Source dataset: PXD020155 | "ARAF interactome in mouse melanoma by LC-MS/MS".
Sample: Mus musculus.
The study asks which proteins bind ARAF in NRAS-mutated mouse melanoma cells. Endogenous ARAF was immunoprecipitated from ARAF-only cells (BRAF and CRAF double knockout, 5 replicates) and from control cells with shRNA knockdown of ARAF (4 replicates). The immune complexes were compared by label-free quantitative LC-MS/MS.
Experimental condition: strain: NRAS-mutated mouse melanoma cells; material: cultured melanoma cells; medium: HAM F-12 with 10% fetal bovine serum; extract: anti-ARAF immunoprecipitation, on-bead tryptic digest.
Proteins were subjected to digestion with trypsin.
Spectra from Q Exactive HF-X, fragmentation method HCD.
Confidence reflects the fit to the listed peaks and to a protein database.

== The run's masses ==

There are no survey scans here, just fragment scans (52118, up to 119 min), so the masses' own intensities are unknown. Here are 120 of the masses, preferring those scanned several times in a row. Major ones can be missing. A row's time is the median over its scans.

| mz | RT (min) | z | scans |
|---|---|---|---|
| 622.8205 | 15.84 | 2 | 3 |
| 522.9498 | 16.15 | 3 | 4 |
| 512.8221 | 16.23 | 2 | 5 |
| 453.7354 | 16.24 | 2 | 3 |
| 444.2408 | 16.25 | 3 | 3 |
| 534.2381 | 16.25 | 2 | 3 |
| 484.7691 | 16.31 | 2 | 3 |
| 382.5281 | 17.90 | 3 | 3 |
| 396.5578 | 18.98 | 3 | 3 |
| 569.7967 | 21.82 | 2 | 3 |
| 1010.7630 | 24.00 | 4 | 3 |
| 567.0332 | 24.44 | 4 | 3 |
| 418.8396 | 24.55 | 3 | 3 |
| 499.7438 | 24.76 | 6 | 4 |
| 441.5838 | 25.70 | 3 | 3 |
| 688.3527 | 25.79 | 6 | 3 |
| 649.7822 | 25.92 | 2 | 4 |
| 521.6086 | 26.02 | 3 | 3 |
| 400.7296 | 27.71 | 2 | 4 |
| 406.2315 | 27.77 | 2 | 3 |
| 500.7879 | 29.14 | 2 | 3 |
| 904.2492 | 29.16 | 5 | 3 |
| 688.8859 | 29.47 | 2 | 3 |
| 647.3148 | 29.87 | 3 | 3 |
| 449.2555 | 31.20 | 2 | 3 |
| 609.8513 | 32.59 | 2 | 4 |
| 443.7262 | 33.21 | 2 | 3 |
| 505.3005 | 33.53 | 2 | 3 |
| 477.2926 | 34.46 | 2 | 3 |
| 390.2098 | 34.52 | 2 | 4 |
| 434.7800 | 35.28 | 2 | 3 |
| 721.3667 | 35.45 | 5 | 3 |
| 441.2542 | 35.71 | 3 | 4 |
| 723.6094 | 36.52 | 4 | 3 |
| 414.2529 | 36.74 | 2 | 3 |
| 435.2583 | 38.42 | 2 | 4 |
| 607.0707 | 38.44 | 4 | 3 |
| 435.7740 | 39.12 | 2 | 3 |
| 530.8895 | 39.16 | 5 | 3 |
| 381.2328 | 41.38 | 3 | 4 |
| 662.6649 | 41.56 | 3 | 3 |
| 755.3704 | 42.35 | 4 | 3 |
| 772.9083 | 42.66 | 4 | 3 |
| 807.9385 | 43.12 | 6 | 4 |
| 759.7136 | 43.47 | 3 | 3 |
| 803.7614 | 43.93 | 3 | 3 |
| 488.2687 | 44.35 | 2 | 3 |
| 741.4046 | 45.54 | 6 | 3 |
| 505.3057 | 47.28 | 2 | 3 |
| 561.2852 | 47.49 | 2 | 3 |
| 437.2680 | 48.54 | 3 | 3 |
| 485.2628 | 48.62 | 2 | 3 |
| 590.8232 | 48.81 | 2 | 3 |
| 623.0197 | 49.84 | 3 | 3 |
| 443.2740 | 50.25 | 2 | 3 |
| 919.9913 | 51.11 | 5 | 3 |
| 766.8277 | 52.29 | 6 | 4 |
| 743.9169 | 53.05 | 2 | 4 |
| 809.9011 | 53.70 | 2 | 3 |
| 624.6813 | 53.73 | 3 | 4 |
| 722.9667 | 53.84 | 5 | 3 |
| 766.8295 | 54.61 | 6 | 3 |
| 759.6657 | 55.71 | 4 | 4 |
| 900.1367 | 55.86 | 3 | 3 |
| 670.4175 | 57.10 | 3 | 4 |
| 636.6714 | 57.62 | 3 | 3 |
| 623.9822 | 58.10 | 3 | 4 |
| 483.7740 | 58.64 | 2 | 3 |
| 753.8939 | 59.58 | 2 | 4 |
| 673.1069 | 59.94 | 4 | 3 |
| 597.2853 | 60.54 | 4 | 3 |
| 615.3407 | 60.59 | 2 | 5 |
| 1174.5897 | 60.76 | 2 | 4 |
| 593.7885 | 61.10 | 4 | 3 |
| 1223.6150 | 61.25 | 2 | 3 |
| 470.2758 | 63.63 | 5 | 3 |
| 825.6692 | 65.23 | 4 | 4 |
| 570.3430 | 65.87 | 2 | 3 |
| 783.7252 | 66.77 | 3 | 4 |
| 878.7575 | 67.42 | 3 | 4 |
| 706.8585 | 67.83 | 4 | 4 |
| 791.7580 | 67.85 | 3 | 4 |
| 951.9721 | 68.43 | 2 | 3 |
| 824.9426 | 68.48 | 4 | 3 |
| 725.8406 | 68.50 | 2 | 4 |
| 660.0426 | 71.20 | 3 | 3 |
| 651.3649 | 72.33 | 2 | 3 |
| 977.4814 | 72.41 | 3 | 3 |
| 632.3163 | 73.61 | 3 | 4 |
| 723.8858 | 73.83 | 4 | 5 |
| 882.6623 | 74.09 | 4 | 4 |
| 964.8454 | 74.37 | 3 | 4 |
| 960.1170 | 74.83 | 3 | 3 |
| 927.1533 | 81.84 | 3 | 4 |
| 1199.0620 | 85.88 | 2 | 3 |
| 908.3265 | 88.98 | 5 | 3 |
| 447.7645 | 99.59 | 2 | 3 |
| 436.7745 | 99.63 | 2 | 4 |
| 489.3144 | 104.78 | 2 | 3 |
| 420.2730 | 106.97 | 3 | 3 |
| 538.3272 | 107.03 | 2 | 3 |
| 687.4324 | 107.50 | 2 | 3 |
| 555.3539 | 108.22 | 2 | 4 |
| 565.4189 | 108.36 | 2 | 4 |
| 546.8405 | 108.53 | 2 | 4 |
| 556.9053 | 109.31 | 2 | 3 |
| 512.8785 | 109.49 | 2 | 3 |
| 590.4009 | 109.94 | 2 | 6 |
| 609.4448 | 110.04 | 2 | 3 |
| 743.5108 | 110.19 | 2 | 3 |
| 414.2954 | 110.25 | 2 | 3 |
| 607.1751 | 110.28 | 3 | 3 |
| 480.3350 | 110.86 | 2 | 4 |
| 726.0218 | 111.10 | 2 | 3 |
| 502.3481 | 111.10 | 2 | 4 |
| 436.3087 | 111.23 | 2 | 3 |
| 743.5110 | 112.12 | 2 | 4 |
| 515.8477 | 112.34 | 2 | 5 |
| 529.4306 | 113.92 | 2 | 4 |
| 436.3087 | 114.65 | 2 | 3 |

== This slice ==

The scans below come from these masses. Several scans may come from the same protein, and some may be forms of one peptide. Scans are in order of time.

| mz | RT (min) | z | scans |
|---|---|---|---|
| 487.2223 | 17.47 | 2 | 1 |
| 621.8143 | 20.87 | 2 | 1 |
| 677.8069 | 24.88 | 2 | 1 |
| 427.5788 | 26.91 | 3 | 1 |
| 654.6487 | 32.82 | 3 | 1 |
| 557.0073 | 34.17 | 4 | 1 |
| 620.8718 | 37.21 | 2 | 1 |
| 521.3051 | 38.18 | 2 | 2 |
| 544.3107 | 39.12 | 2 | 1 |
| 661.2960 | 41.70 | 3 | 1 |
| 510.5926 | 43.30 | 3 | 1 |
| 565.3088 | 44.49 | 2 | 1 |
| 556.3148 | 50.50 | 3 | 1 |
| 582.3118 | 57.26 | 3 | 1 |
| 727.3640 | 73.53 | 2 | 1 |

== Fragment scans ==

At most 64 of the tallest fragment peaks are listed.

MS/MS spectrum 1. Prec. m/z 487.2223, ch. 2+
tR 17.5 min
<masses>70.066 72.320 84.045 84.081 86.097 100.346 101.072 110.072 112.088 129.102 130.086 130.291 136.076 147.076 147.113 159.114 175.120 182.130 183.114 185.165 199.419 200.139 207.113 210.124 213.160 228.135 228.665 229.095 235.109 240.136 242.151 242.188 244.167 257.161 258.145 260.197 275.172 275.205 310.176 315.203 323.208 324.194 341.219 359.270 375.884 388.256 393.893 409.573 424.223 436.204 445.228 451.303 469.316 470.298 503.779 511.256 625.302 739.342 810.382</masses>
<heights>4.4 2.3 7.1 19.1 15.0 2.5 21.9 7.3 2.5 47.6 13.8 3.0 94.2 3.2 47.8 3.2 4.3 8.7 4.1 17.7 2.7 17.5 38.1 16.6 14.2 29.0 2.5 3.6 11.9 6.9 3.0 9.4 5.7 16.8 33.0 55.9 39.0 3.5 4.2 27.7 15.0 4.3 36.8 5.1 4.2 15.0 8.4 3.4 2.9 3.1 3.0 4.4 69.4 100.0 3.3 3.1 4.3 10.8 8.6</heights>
Plausible peptides: {"YANNSNYK": "99%"}
Explained peaks: immonium K-NH3 (84.081) | y1-H2O+ (129.102) | y1-NH3+ (130.086) | immonium Y (136.076) | y1+ (147.113) | a2+ (207.113) | b2+ (235.109) | y2+ (310.176) | y3+ (424.223) | y4+ (511.256) | y5+ (625.302) | y6+ (739.342) | y7+ (810.382)

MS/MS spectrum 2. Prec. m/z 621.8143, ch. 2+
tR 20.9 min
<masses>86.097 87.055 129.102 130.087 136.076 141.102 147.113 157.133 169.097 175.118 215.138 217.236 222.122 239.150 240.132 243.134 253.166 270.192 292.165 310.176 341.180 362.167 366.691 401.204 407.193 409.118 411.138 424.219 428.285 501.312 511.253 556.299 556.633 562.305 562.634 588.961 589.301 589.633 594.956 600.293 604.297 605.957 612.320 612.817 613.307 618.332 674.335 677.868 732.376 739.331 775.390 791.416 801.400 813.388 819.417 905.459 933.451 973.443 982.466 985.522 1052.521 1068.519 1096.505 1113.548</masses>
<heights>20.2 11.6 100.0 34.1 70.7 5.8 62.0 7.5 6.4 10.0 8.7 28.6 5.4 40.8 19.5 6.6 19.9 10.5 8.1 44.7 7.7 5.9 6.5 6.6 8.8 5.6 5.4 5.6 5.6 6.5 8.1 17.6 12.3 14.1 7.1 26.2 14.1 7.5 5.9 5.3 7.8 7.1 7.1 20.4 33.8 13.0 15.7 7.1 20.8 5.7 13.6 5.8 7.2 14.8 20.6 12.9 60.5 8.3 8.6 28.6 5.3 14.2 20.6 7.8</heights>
Relative to scan 1, this peptide measures about 269.18 Da heavier. Recurring here: scan 1's y1+, y2+, y3+, y4+ and y6+.
Plausible peptides: {"LRYANNSNYK": "99%"}
Explained peaks: immonium L/I (86.097) | immonium N (87.055) | y1-H2O+ (129.102) | y1-NH3+ (130.087) | immonium Y (136.076) | y1+ (147.113) | b2-NH3+ (253.166) | b2+ (270.192) | y2-H2O+ (292.165) | y2+ (310.176) | b6++ (366.691) | b7-H2O++ (401.204) | y3-NH3+ (407.193) | y3+ (424.219) | y4+ (511.253) | parent-H2O++ (612.817) | parent-NH3++ (613.307) | b5+ (618.332) | b6+ (732.376) | y6+ (739.331) | a7+ (791.416) | b7-H2O+ (801.400) | b7+ (819.417) | a8+ (905.459) | b8+ (933.451) | y8+ (973.443) | a9+ (1068.519) | b9+ (1096.505)

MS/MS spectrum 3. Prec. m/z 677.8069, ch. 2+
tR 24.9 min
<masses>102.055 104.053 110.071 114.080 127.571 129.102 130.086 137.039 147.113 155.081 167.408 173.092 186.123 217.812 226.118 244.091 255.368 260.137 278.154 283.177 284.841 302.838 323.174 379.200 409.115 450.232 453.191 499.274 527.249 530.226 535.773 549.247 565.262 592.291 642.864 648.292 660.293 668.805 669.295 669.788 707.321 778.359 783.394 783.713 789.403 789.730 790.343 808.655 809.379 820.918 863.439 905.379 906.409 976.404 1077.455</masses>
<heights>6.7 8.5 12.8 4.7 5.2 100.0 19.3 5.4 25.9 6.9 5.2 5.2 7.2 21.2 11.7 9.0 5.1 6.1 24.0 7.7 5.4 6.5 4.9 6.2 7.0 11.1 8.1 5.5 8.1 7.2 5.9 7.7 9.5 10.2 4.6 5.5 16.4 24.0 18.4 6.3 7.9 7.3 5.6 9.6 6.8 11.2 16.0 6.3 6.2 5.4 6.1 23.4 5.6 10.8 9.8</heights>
Plausible peptides: {"QERNFDDATMK": "99%"}
Explained peaks: immonium E (102.055) | immonium M (104.053) | y1-H2O+ (129.102) | y1-NH3+ (130.086) | y1+ (147.113) | y2+ (278.154) | y3+ (379.200) | y4+ (450.232) | b7++ (453.191) | b9-H2O++ (530.226) | y9++ (549.247) | y5+ (565.262) | parent-H2O++ (668.805) | parent-NH3++ (669.295) | b6+ (790.343) | b7+ (905.379) | b8+ (976.404) | b9+ (1077.455)

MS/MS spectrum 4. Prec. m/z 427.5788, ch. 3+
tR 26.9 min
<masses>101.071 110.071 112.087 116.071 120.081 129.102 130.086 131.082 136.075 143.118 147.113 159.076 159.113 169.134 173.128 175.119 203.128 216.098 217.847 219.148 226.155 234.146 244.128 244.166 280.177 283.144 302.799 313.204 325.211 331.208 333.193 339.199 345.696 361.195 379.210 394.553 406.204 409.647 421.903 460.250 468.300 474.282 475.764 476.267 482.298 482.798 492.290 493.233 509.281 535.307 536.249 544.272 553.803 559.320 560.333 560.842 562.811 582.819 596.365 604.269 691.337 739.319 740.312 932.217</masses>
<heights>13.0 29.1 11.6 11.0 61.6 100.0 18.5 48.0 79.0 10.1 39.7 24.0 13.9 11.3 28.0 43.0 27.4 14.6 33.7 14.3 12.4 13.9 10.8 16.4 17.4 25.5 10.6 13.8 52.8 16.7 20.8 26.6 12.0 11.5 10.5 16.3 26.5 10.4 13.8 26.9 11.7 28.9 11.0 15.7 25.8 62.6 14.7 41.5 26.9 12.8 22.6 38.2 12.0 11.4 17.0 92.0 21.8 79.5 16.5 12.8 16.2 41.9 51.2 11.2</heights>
Plausible peptides: {"VFRRYVEVGR": "98%"}
Explained peaks: immonium R-NH3 (112.087) | immonium F (120.081) | immonium Y (136.075) | y1+ (175.119) | a2+ (219.148) | b4++ (280.177) | y3+ (331.208) | y9+++ (394.553) | parent-NH3+++ (421.903) | y4+ (460.250) | b7++ (475.764) | y8-NH3++ (509.281) | b9++ (553.803) | y5+ (559.320) | y9-NH3++ (582.819)

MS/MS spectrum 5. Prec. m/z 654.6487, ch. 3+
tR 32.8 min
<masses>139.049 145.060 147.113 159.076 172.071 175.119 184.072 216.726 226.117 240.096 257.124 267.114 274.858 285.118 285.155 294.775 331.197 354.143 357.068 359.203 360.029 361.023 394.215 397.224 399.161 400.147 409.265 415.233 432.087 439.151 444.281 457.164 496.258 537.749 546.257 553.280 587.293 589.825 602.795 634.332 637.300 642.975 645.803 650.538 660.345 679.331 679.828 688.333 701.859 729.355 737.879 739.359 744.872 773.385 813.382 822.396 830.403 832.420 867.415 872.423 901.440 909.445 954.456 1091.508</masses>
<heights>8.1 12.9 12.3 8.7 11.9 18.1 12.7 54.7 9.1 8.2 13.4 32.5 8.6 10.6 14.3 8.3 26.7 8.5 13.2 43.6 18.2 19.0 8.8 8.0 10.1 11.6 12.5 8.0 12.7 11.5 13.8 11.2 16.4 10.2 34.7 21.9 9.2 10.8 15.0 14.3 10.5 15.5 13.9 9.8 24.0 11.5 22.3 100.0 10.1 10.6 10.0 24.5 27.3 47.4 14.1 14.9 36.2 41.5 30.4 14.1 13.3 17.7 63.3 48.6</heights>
Plausible peptides: {"GSGTNGIGNIHSGAWGHPSR": "99%"}
Explained peaks: b2+ (145.060) | internal-GT (159.076) | internal-NG (172.071) | y1+ (175.119) | b3-H2O+ (184.072) | b4-H2O+ (285.118) | internal-NGI (285.155) | y3+ (359.203) | b5-H2O+ (399.161) | b5-NH3+ (400.147) | b6-NH3+ (457.164) | y4+ (496.258) | y10-NH3++ (537.749) | y10++ (546.257) | y5+ (553.280) | y11++ (602.795) | y13-H2O++ (679.331) | y13-NH3++ (679.828) | y13++ (688.333) | y6+ (739.359) | y14++ (744.872) | y15++ (773.385) | y16++ (830.403) | y8+ (867.415) | y17-NH3++ (872.423) | y18++ (909.445) | y9+ (954.456) | y10+ (1091.508)

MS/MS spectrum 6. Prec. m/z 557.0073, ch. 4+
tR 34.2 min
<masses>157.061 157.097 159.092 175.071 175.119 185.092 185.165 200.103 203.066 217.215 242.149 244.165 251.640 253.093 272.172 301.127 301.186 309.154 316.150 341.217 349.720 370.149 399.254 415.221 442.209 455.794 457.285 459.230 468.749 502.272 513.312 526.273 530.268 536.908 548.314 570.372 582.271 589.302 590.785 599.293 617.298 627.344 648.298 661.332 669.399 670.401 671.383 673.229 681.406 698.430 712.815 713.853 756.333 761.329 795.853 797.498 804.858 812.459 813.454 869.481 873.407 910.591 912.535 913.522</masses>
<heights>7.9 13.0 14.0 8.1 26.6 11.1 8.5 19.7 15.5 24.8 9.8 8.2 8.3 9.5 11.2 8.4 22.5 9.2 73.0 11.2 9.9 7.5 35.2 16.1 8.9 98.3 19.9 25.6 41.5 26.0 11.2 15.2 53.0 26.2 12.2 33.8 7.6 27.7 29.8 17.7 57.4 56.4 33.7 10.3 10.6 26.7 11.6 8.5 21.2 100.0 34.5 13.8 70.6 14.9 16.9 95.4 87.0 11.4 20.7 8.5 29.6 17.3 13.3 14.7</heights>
Plausible peptides: {"SRSQASPSEDEDTFELRDR": "99%"}
Explained peaks: y1+ (175.119) | b6++ (309.154) | b4-NH3+ (442.209) | b4+ (459.230) | y7++ (468.749) | a5+ (502.272) | b5+ (530.268) | y13+++ (536.908) | y9-NH3++ (582.271) | a6+ (589.302) | y9++ (590.785) | b6-H2O+ (599.293) | b6+ (617.298) | y10++ (648.298) | internal-PSEDED (673.229) | y11++ (712.815) | y12++ (756.333) | y13-H2O++ (795.853) | y13++ (804.858)
Likely also present: SDIVQLRGPK (2+, m/z 556.82): b2+ (203.066) | y2+ (244.165) | y3+ (301.186) | b3+ (316.150) | b4+ (415.221) | y4+ (457.285) | y5+ (570.372) | y6+ (698.430) | y7+ (797.498) | b7+ (812.459) | b8+ (869.481)

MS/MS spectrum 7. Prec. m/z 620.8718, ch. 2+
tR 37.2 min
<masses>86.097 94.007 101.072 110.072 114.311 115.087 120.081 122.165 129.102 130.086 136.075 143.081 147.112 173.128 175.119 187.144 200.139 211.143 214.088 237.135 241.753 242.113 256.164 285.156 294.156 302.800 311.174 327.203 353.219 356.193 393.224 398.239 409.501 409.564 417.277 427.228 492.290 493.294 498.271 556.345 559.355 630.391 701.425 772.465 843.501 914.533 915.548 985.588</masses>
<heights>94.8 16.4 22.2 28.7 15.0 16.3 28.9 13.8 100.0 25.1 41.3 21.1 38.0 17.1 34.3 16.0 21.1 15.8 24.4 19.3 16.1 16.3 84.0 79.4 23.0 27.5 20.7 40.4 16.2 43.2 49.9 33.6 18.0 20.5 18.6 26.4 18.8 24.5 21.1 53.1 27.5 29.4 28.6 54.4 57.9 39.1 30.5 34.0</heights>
Plausible peptides: {"AAIAAAAAAAAAKAK": "99%"}
Explained peaks: immonium L/I (86.097) | a2+ (115.087) | y1-H2O+ (129.102) | y1-NH3+ (130.086) | b2+ (143.081) | y1+ (147.112) | y2-H2O+ (200.139) | b3+ (256.164) | internal-AAAA (285.156) | b4+ (327.203) | b5+ (398.239) | y4+ (417.277) | y12++ (493.294) | y6+ (559.355) | y7+ (630.391) | y8+ (701.425) | y9+ (772.465) | y10+ (843.501) | y11+ (914.533) | y12+ (985.588)

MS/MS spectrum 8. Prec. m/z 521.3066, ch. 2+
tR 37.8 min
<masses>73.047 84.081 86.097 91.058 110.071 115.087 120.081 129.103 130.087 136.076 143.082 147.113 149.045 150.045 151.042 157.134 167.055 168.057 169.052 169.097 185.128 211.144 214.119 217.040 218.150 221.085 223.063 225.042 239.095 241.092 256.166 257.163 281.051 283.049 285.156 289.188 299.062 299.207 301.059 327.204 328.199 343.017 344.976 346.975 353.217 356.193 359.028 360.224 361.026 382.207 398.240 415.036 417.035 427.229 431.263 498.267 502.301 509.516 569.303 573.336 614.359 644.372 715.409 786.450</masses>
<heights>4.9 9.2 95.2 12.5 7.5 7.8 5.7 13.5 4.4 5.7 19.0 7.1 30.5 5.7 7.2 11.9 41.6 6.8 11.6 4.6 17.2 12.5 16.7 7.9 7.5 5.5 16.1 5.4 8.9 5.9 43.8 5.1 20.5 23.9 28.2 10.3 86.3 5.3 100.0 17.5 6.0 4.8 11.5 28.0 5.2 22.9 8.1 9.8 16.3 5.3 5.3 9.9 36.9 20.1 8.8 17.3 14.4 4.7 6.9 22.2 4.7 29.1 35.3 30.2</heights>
Against scan 7, this peptide measures about 199.13 Da lighter. The peaks in common include scan 7's b2+, b3+, b4+, b5+ and y1+. Shifted by that mass: that scan's y4+ to 218.150 (y2+ here), y6+ to 360.224 (y4+ here), y7+ to 431.263 (y5+ here), y8+ to 502.301 (y6+ here), y9+ to 573.336 (y7+ here).
Plausible peptides: {"AAIAAAAAAAAAK": "99%"}
Explained peaks: immonium K-NH3 (84.081) | immonium L/I (86.097) | a2+ (115.087) | y1-H2O+ (129.103) | y1-NH3+ (130.087) | b2+ (143.082) | y1+ (147.113) | internal-AAA (214.119) | y2+ (218.150) | b3+ (256.166) | internal-AAAA (285.156) | y3+ (289.188) | a4+ (299.207) | b4+ (327.204) | y4+ (360.224) | b5+ (398.240) | y5+ (431.263) | y6+ (502.301) | y7+ (573.336) | y8+ (644.372) | y9+ (715.409) | y10+ (786.450)

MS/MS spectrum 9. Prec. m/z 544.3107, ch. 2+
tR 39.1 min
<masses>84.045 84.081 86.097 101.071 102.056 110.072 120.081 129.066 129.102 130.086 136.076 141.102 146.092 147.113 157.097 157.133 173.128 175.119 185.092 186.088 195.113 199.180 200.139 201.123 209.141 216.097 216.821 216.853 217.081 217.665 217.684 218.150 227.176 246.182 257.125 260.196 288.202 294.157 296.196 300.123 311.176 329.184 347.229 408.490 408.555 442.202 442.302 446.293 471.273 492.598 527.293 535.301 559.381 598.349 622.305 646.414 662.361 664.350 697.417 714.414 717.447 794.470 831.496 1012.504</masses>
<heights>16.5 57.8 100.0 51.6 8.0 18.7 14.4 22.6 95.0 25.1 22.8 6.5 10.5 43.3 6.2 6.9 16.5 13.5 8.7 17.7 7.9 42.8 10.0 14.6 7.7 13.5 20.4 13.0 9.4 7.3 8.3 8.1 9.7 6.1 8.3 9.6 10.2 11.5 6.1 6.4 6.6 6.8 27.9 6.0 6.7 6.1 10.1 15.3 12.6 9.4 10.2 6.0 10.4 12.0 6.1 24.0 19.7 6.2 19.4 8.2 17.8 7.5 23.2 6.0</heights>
Plausible peptides: {"AGQNASIVSLK": "99%"}
Explained peaks: immonium Q-NH3 (84.045) | immonium K-NH3 (84.081) | immonium L/I (86.097) | a2+ (101.071) | b2+ (129.066) | y1-H2O+ (129.102) | y1-NH3+ (130.086) | y1+ (147.113) | b3+ (257.125) | y2+ (260.196) | y3+ (347.229) | b5+ (442.202) | y4+ (446.293) | y9-H2O++ (471.273) | parent-H2O++ (535.301) | y5+ (559.381) | y6+ (646.414) | y7+ (717.447) | y8+ (831.496)

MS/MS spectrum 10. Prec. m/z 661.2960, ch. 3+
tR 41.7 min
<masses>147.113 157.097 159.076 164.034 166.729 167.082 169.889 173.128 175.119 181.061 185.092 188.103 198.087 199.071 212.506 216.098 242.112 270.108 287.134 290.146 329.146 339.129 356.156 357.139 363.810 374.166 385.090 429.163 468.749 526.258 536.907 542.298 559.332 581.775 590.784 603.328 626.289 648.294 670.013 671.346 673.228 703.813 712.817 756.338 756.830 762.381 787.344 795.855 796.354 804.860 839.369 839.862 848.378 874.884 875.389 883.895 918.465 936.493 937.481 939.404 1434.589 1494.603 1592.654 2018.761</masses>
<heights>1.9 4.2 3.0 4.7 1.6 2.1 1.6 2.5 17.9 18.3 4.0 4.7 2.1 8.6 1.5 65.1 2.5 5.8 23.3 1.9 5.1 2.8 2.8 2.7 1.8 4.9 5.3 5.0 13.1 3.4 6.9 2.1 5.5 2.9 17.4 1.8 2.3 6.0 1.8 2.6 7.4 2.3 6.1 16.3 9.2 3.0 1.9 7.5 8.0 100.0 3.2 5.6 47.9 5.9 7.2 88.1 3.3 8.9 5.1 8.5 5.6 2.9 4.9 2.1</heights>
Against scan 6, this peptide measures about 243.13 Da lighter. Recurring here: that scan's y1+, y7++, y9++, y10++, y11++, y12++ and y13++. Moved by the same mass: scan 6's b4+ to 216.098 (b2+ here), b5+ to 287.134 (b3+ here), b6+ to 374.166 (b4+ here).
Plausible peptides: {"SQASPSEDEDTFELRDR": "99%"}
Explained peaks: internal-SP-CO (157.097) | internal-AS (159.076) | internal-SP-H2O (167.082) | y1+ (175.119) | internal-SP (185.092) | a2+ (188.103) | b2-H2O+ (198.087) | b2-NH3+ (199.071) | b2+ (216.098) | b3-NH3+ (270.108) | b3+ (287.134) | y2+ (290.146) | b4-H2O+ (356.156) | b4-NH3+ (357.139) | b4+ (374.166) | internal-PSED (429.163) | y7++ (468.749) | y8++ (526.258) | y4+ (559.332) | y9-H2O++ (581.775) | y9++ (590.784) | y10++ (648.294) | y5-NH3+ (671.346) | internal-PSEDED (673.228) | y11-H2O++ (703.813) | y11++ (712.817) | y12++ (756.338) | y13-H2O++ (795.855) | y13-NH3++ (796.354) | y13++ (804.860) | y14-H2O++ (839.369) | y14-NH3++ (839.862) | y14++ (848.378) | y15-H2O++ (874.884) | y15-NH3++ (875.389) | y15++ (883.895) | y7+ (936.493) | y16-NH3++ (939.404)

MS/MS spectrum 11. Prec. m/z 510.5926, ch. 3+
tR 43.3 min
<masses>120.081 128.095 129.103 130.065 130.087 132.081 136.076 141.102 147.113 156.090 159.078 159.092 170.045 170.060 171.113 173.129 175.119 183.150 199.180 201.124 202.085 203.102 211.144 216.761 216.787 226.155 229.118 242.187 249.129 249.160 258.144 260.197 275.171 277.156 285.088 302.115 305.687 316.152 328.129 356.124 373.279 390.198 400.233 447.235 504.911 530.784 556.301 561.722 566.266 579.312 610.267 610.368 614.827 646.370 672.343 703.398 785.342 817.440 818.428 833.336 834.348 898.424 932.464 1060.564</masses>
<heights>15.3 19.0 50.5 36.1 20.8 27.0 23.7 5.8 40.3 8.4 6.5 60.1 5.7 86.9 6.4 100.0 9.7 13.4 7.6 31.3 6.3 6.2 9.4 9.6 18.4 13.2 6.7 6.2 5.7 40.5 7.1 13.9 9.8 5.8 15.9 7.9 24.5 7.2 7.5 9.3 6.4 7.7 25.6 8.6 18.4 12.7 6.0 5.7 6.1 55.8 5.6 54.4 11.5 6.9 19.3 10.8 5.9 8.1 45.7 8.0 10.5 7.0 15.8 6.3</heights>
Plausible peptides: {"WDAPKDNGGSEILK": "99%"}
Explained peaks: y1-H2O+ (129.103) | y1-NH3+ (130.087) | y1+ (147.113) | immonium W (159.092) | y2-H2O+ (242.187) | y2+ (260.197) | b2+ (302.115) | y3+ (373.279) | parent-NH3+++ (504.911) | y10++ (530.784) | y11++ (579.312) | y12++ (614.827) | y6+ (646.370) | y13++ (672.343) | y7+ (703.398) | y8+ (817.440) | y9+ (932.464) | y10+ (1060.564)

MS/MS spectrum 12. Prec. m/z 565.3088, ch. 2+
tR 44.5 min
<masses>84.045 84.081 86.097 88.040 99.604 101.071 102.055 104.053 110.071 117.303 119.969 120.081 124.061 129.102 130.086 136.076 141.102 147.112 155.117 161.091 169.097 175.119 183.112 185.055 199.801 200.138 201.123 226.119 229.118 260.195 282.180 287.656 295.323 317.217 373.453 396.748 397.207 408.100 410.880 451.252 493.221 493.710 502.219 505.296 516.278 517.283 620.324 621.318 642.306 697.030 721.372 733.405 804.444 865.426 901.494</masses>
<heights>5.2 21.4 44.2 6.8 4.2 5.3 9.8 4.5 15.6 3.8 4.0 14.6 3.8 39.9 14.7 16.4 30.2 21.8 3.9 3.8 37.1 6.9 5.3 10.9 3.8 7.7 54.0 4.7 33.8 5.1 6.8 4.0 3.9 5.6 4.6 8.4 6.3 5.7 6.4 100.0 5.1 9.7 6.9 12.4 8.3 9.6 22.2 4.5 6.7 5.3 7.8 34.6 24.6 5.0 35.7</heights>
Plausible peptides: {"VEPAIDTSGIK": "99%"}
Explained peaks: immonium E-H2O (84.045) | immonium K-NH3 (84.081) | immonium L/I (86.097) | immonium D (88.040) | immonium E (102.055) | y1-H2O+ (129.102) | y1-NH3+ (130.086) | internal-PA-CO (141.102) | y1+ (147.112) | internal-PA (169.097) | a2+ (201.123) | b2+ (229.118) | y2+ (260.195) | internal-PAI (282.180) | y3+ (317.217) | b4+ (397.207) | y9++ (451.252) | y5+ (505.296) | y6+ (620.324) | y7+ (733.405) | y8+ (804.444) | y9+ (901.494)

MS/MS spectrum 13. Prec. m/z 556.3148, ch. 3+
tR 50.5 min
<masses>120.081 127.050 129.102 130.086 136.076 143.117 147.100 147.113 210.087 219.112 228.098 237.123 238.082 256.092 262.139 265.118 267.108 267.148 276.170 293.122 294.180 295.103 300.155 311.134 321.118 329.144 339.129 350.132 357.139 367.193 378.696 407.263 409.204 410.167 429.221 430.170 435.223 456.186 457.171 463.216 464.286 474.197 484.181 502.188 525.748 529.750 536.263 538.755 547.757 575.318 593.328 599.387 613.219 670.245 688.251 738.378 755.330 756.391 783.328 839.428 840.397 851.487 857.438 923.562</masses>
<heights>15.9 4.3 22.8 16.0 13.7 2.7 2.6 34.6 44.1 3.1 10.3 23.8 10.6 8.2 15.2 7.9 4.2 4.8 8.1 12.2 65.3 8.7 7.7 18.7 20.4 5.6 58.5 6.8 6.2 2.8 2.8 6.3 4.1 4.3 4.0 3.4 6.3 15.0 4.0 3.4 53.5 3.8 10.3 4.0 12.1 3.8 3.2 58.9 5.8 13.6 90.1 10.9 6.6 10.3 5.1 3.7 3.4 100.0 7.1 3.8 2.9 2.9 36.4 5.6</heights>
Plausible peptides: {"QTGTGWIGGPLPVKQK": "60%"}
Explained peaks: y1-H2O+ (129.102) | y1-NH3+ (130.086) | y1+ (147.113) | y5+ (599.387) | b9-H2O+ (840.397) | y9+ (923.562)

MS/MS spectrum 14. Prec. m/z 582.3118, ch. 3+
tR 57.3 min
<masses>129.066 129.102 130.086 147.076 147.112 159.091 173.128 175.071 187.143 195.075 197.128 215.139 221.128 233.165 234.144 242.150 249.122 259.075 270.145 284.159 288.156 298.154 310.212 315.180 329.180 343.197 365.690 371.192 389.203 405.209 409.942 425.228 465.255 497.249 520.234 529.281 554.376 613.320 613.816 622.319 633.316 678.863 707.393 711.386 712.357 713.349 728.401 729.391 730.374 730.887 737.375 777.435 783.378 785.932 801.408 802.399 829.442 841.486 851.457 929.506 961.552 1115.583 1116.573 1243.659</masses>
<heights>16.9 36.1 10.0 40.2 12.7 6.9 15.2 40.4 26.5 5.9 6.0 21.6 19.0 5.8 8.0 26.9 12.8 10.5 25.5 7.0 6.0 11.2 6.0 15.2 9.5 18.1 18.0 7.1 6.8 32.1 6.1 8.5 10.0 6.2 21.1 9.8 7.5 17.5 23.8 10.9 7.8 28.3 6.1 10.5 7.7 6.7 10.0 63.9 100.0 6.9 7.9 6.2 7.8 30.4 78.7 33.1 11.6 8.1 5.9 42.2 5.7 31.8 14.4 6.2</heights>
Plausible peptides: {"SSLTLQWKAPIDNGSK": "99%"}
Explained peaks: y1-H2O+ (129.102) | y1-NH3+ (130.086) | a2+ (147.076) | y1+ (147.112) | immonium W (159.091) | b2+ (175.071) | internal-LT-CO (187.143) | internal-LT-H2O (197.128) | internal-LT (215.139) | y2+ (234.144) | internal-LQ (242.150) | b3-H2O+ (270.145) | b3+ (288.156) | internal-WK (315.180) | internal-TLQ (343.197) | y7++ (365.690) | b4-H2O+ (371.192) | b4+ (389.203) | y4+ (405.209) | y9++ (465.255) | y5+ (520.234) | b6-NH3+ (613.320) | y11-NH3++ (613.816) | y11++ (622.319) | y6+ (633.316) | y12++ (678.863) | y7-H2O+ (712.357) | y7-NH3+ (713.349) | y13++ (729.391) | y7+ (730.374) | y14++ (785.932) | y8+ (801.408) | y15++ (829.442) | y9+ (929.506) | y10+ (1115.583)

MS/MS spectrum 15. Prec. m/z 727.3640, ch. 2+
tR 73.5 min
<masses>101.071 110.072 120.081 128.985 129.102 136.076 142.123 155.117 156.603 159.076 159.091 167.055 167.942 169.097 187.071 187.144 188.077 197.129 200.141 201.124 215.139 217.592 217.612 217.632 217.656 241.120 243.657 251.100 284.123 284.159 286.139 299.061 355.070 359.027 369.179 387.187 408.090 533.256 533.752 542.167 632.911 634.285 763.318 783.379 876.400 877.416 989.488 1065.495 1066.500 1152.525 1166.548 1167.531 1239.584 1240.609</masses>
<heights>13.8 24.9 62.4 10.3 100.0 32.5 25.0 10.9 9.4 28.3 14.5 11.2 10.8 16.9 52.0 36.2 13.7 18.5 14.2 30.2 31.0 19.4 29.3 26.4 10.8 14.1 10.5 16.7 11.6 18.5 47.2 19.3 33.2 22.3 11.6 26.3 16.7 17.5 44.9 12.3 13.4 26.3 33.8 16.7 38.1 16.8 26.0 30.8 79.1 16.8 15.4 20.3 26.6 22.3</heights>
Plausible peptides: {"ITSYLLEWDEGK": "90%"}
Explained peaks: y1-H2O+ (129.102) | immonium Y (136.076) | immonium W (159.091) | a2+ (187.144) | b2-H2O+ (197.129) | b2+ (215.139) | b3-H2O+ (284.159) | y5+ (634.285) | y6+ (763.318) | y7+ (876.400) | y8+ (989.488) | y10+ (1239.584)

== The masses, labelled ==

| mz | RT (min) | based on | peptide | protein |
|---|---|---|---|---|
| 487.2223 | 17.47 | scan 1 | YANNSNYK | Magoh (or a close relative) |
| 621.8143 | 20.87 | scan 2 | LRYANNSNYK | Magoh (or a close relative) |
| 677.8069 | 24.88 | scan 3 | QERNFDDATMK | Cnn2 |
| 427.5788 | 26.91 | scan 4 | VFRRYVEVGR | Rpl14 |
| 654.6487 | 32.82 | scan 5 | GSGTNGIGNIHSGAWGHPSR | Tnrc6c |
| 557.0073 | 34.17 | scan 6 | SRSQASPSEDEDTFELRDR | Tnfaip1 |
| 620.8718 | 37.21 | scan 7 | AAIAAAAAAAAAKAK | Rpl14 |
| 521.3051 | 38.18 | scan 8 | AAIAAAAAAAAAK | Rpl14 |
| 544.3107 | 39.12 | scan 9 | AGQNASIVSLK | Nat10 |
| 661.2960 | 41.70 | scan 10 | SQASPSEDEDTFELRDR | Tnfaip1 |
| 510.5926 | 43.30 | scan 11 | WDAPKDNGGSEILK | a variant or close relative of Fndc3b |
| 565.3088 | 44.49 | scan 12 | VEPAIDTSGIK | Flnb |
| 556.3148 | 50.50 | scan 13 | QTGTGWIGGPLPVKQK (uncertain) | Tnrc6c, if the peptide is right |
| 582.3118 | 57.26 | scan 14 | SSLTLQWKAPIDNGSK | Fndc3b |
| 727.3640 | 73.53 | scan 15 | ITSYLLEWDEGK | Fndc3b |

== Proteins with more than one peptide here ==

- Scans 1 and 2: 2 peptides of Protein mago nashi homolog (Magoh, P61327). These scans cover residues 32-41 of its 146 residues. Each could also come from a close relative.
- Scans 4, 7 and 8: 3 peptides of Large ribosomal subunit protein eL14 (Rpl14, Q9CR57). These scans cover residues 2-11 and 148-162 of its 217 residues.
- Scans 6 and 10: 2 peptides of BTB/POZ domain-containing adapter for CUL3-mediated RhoA degradation protein 2 (Tnfaip1, O70479). These scans cover residues 273-291 of its 316 residues.
- Scans 11, 14 and 15: 3 peptides of Fibronectin type III domain-containing protein 3B (Fndc3b, Q6NWW9) or of its close relatives.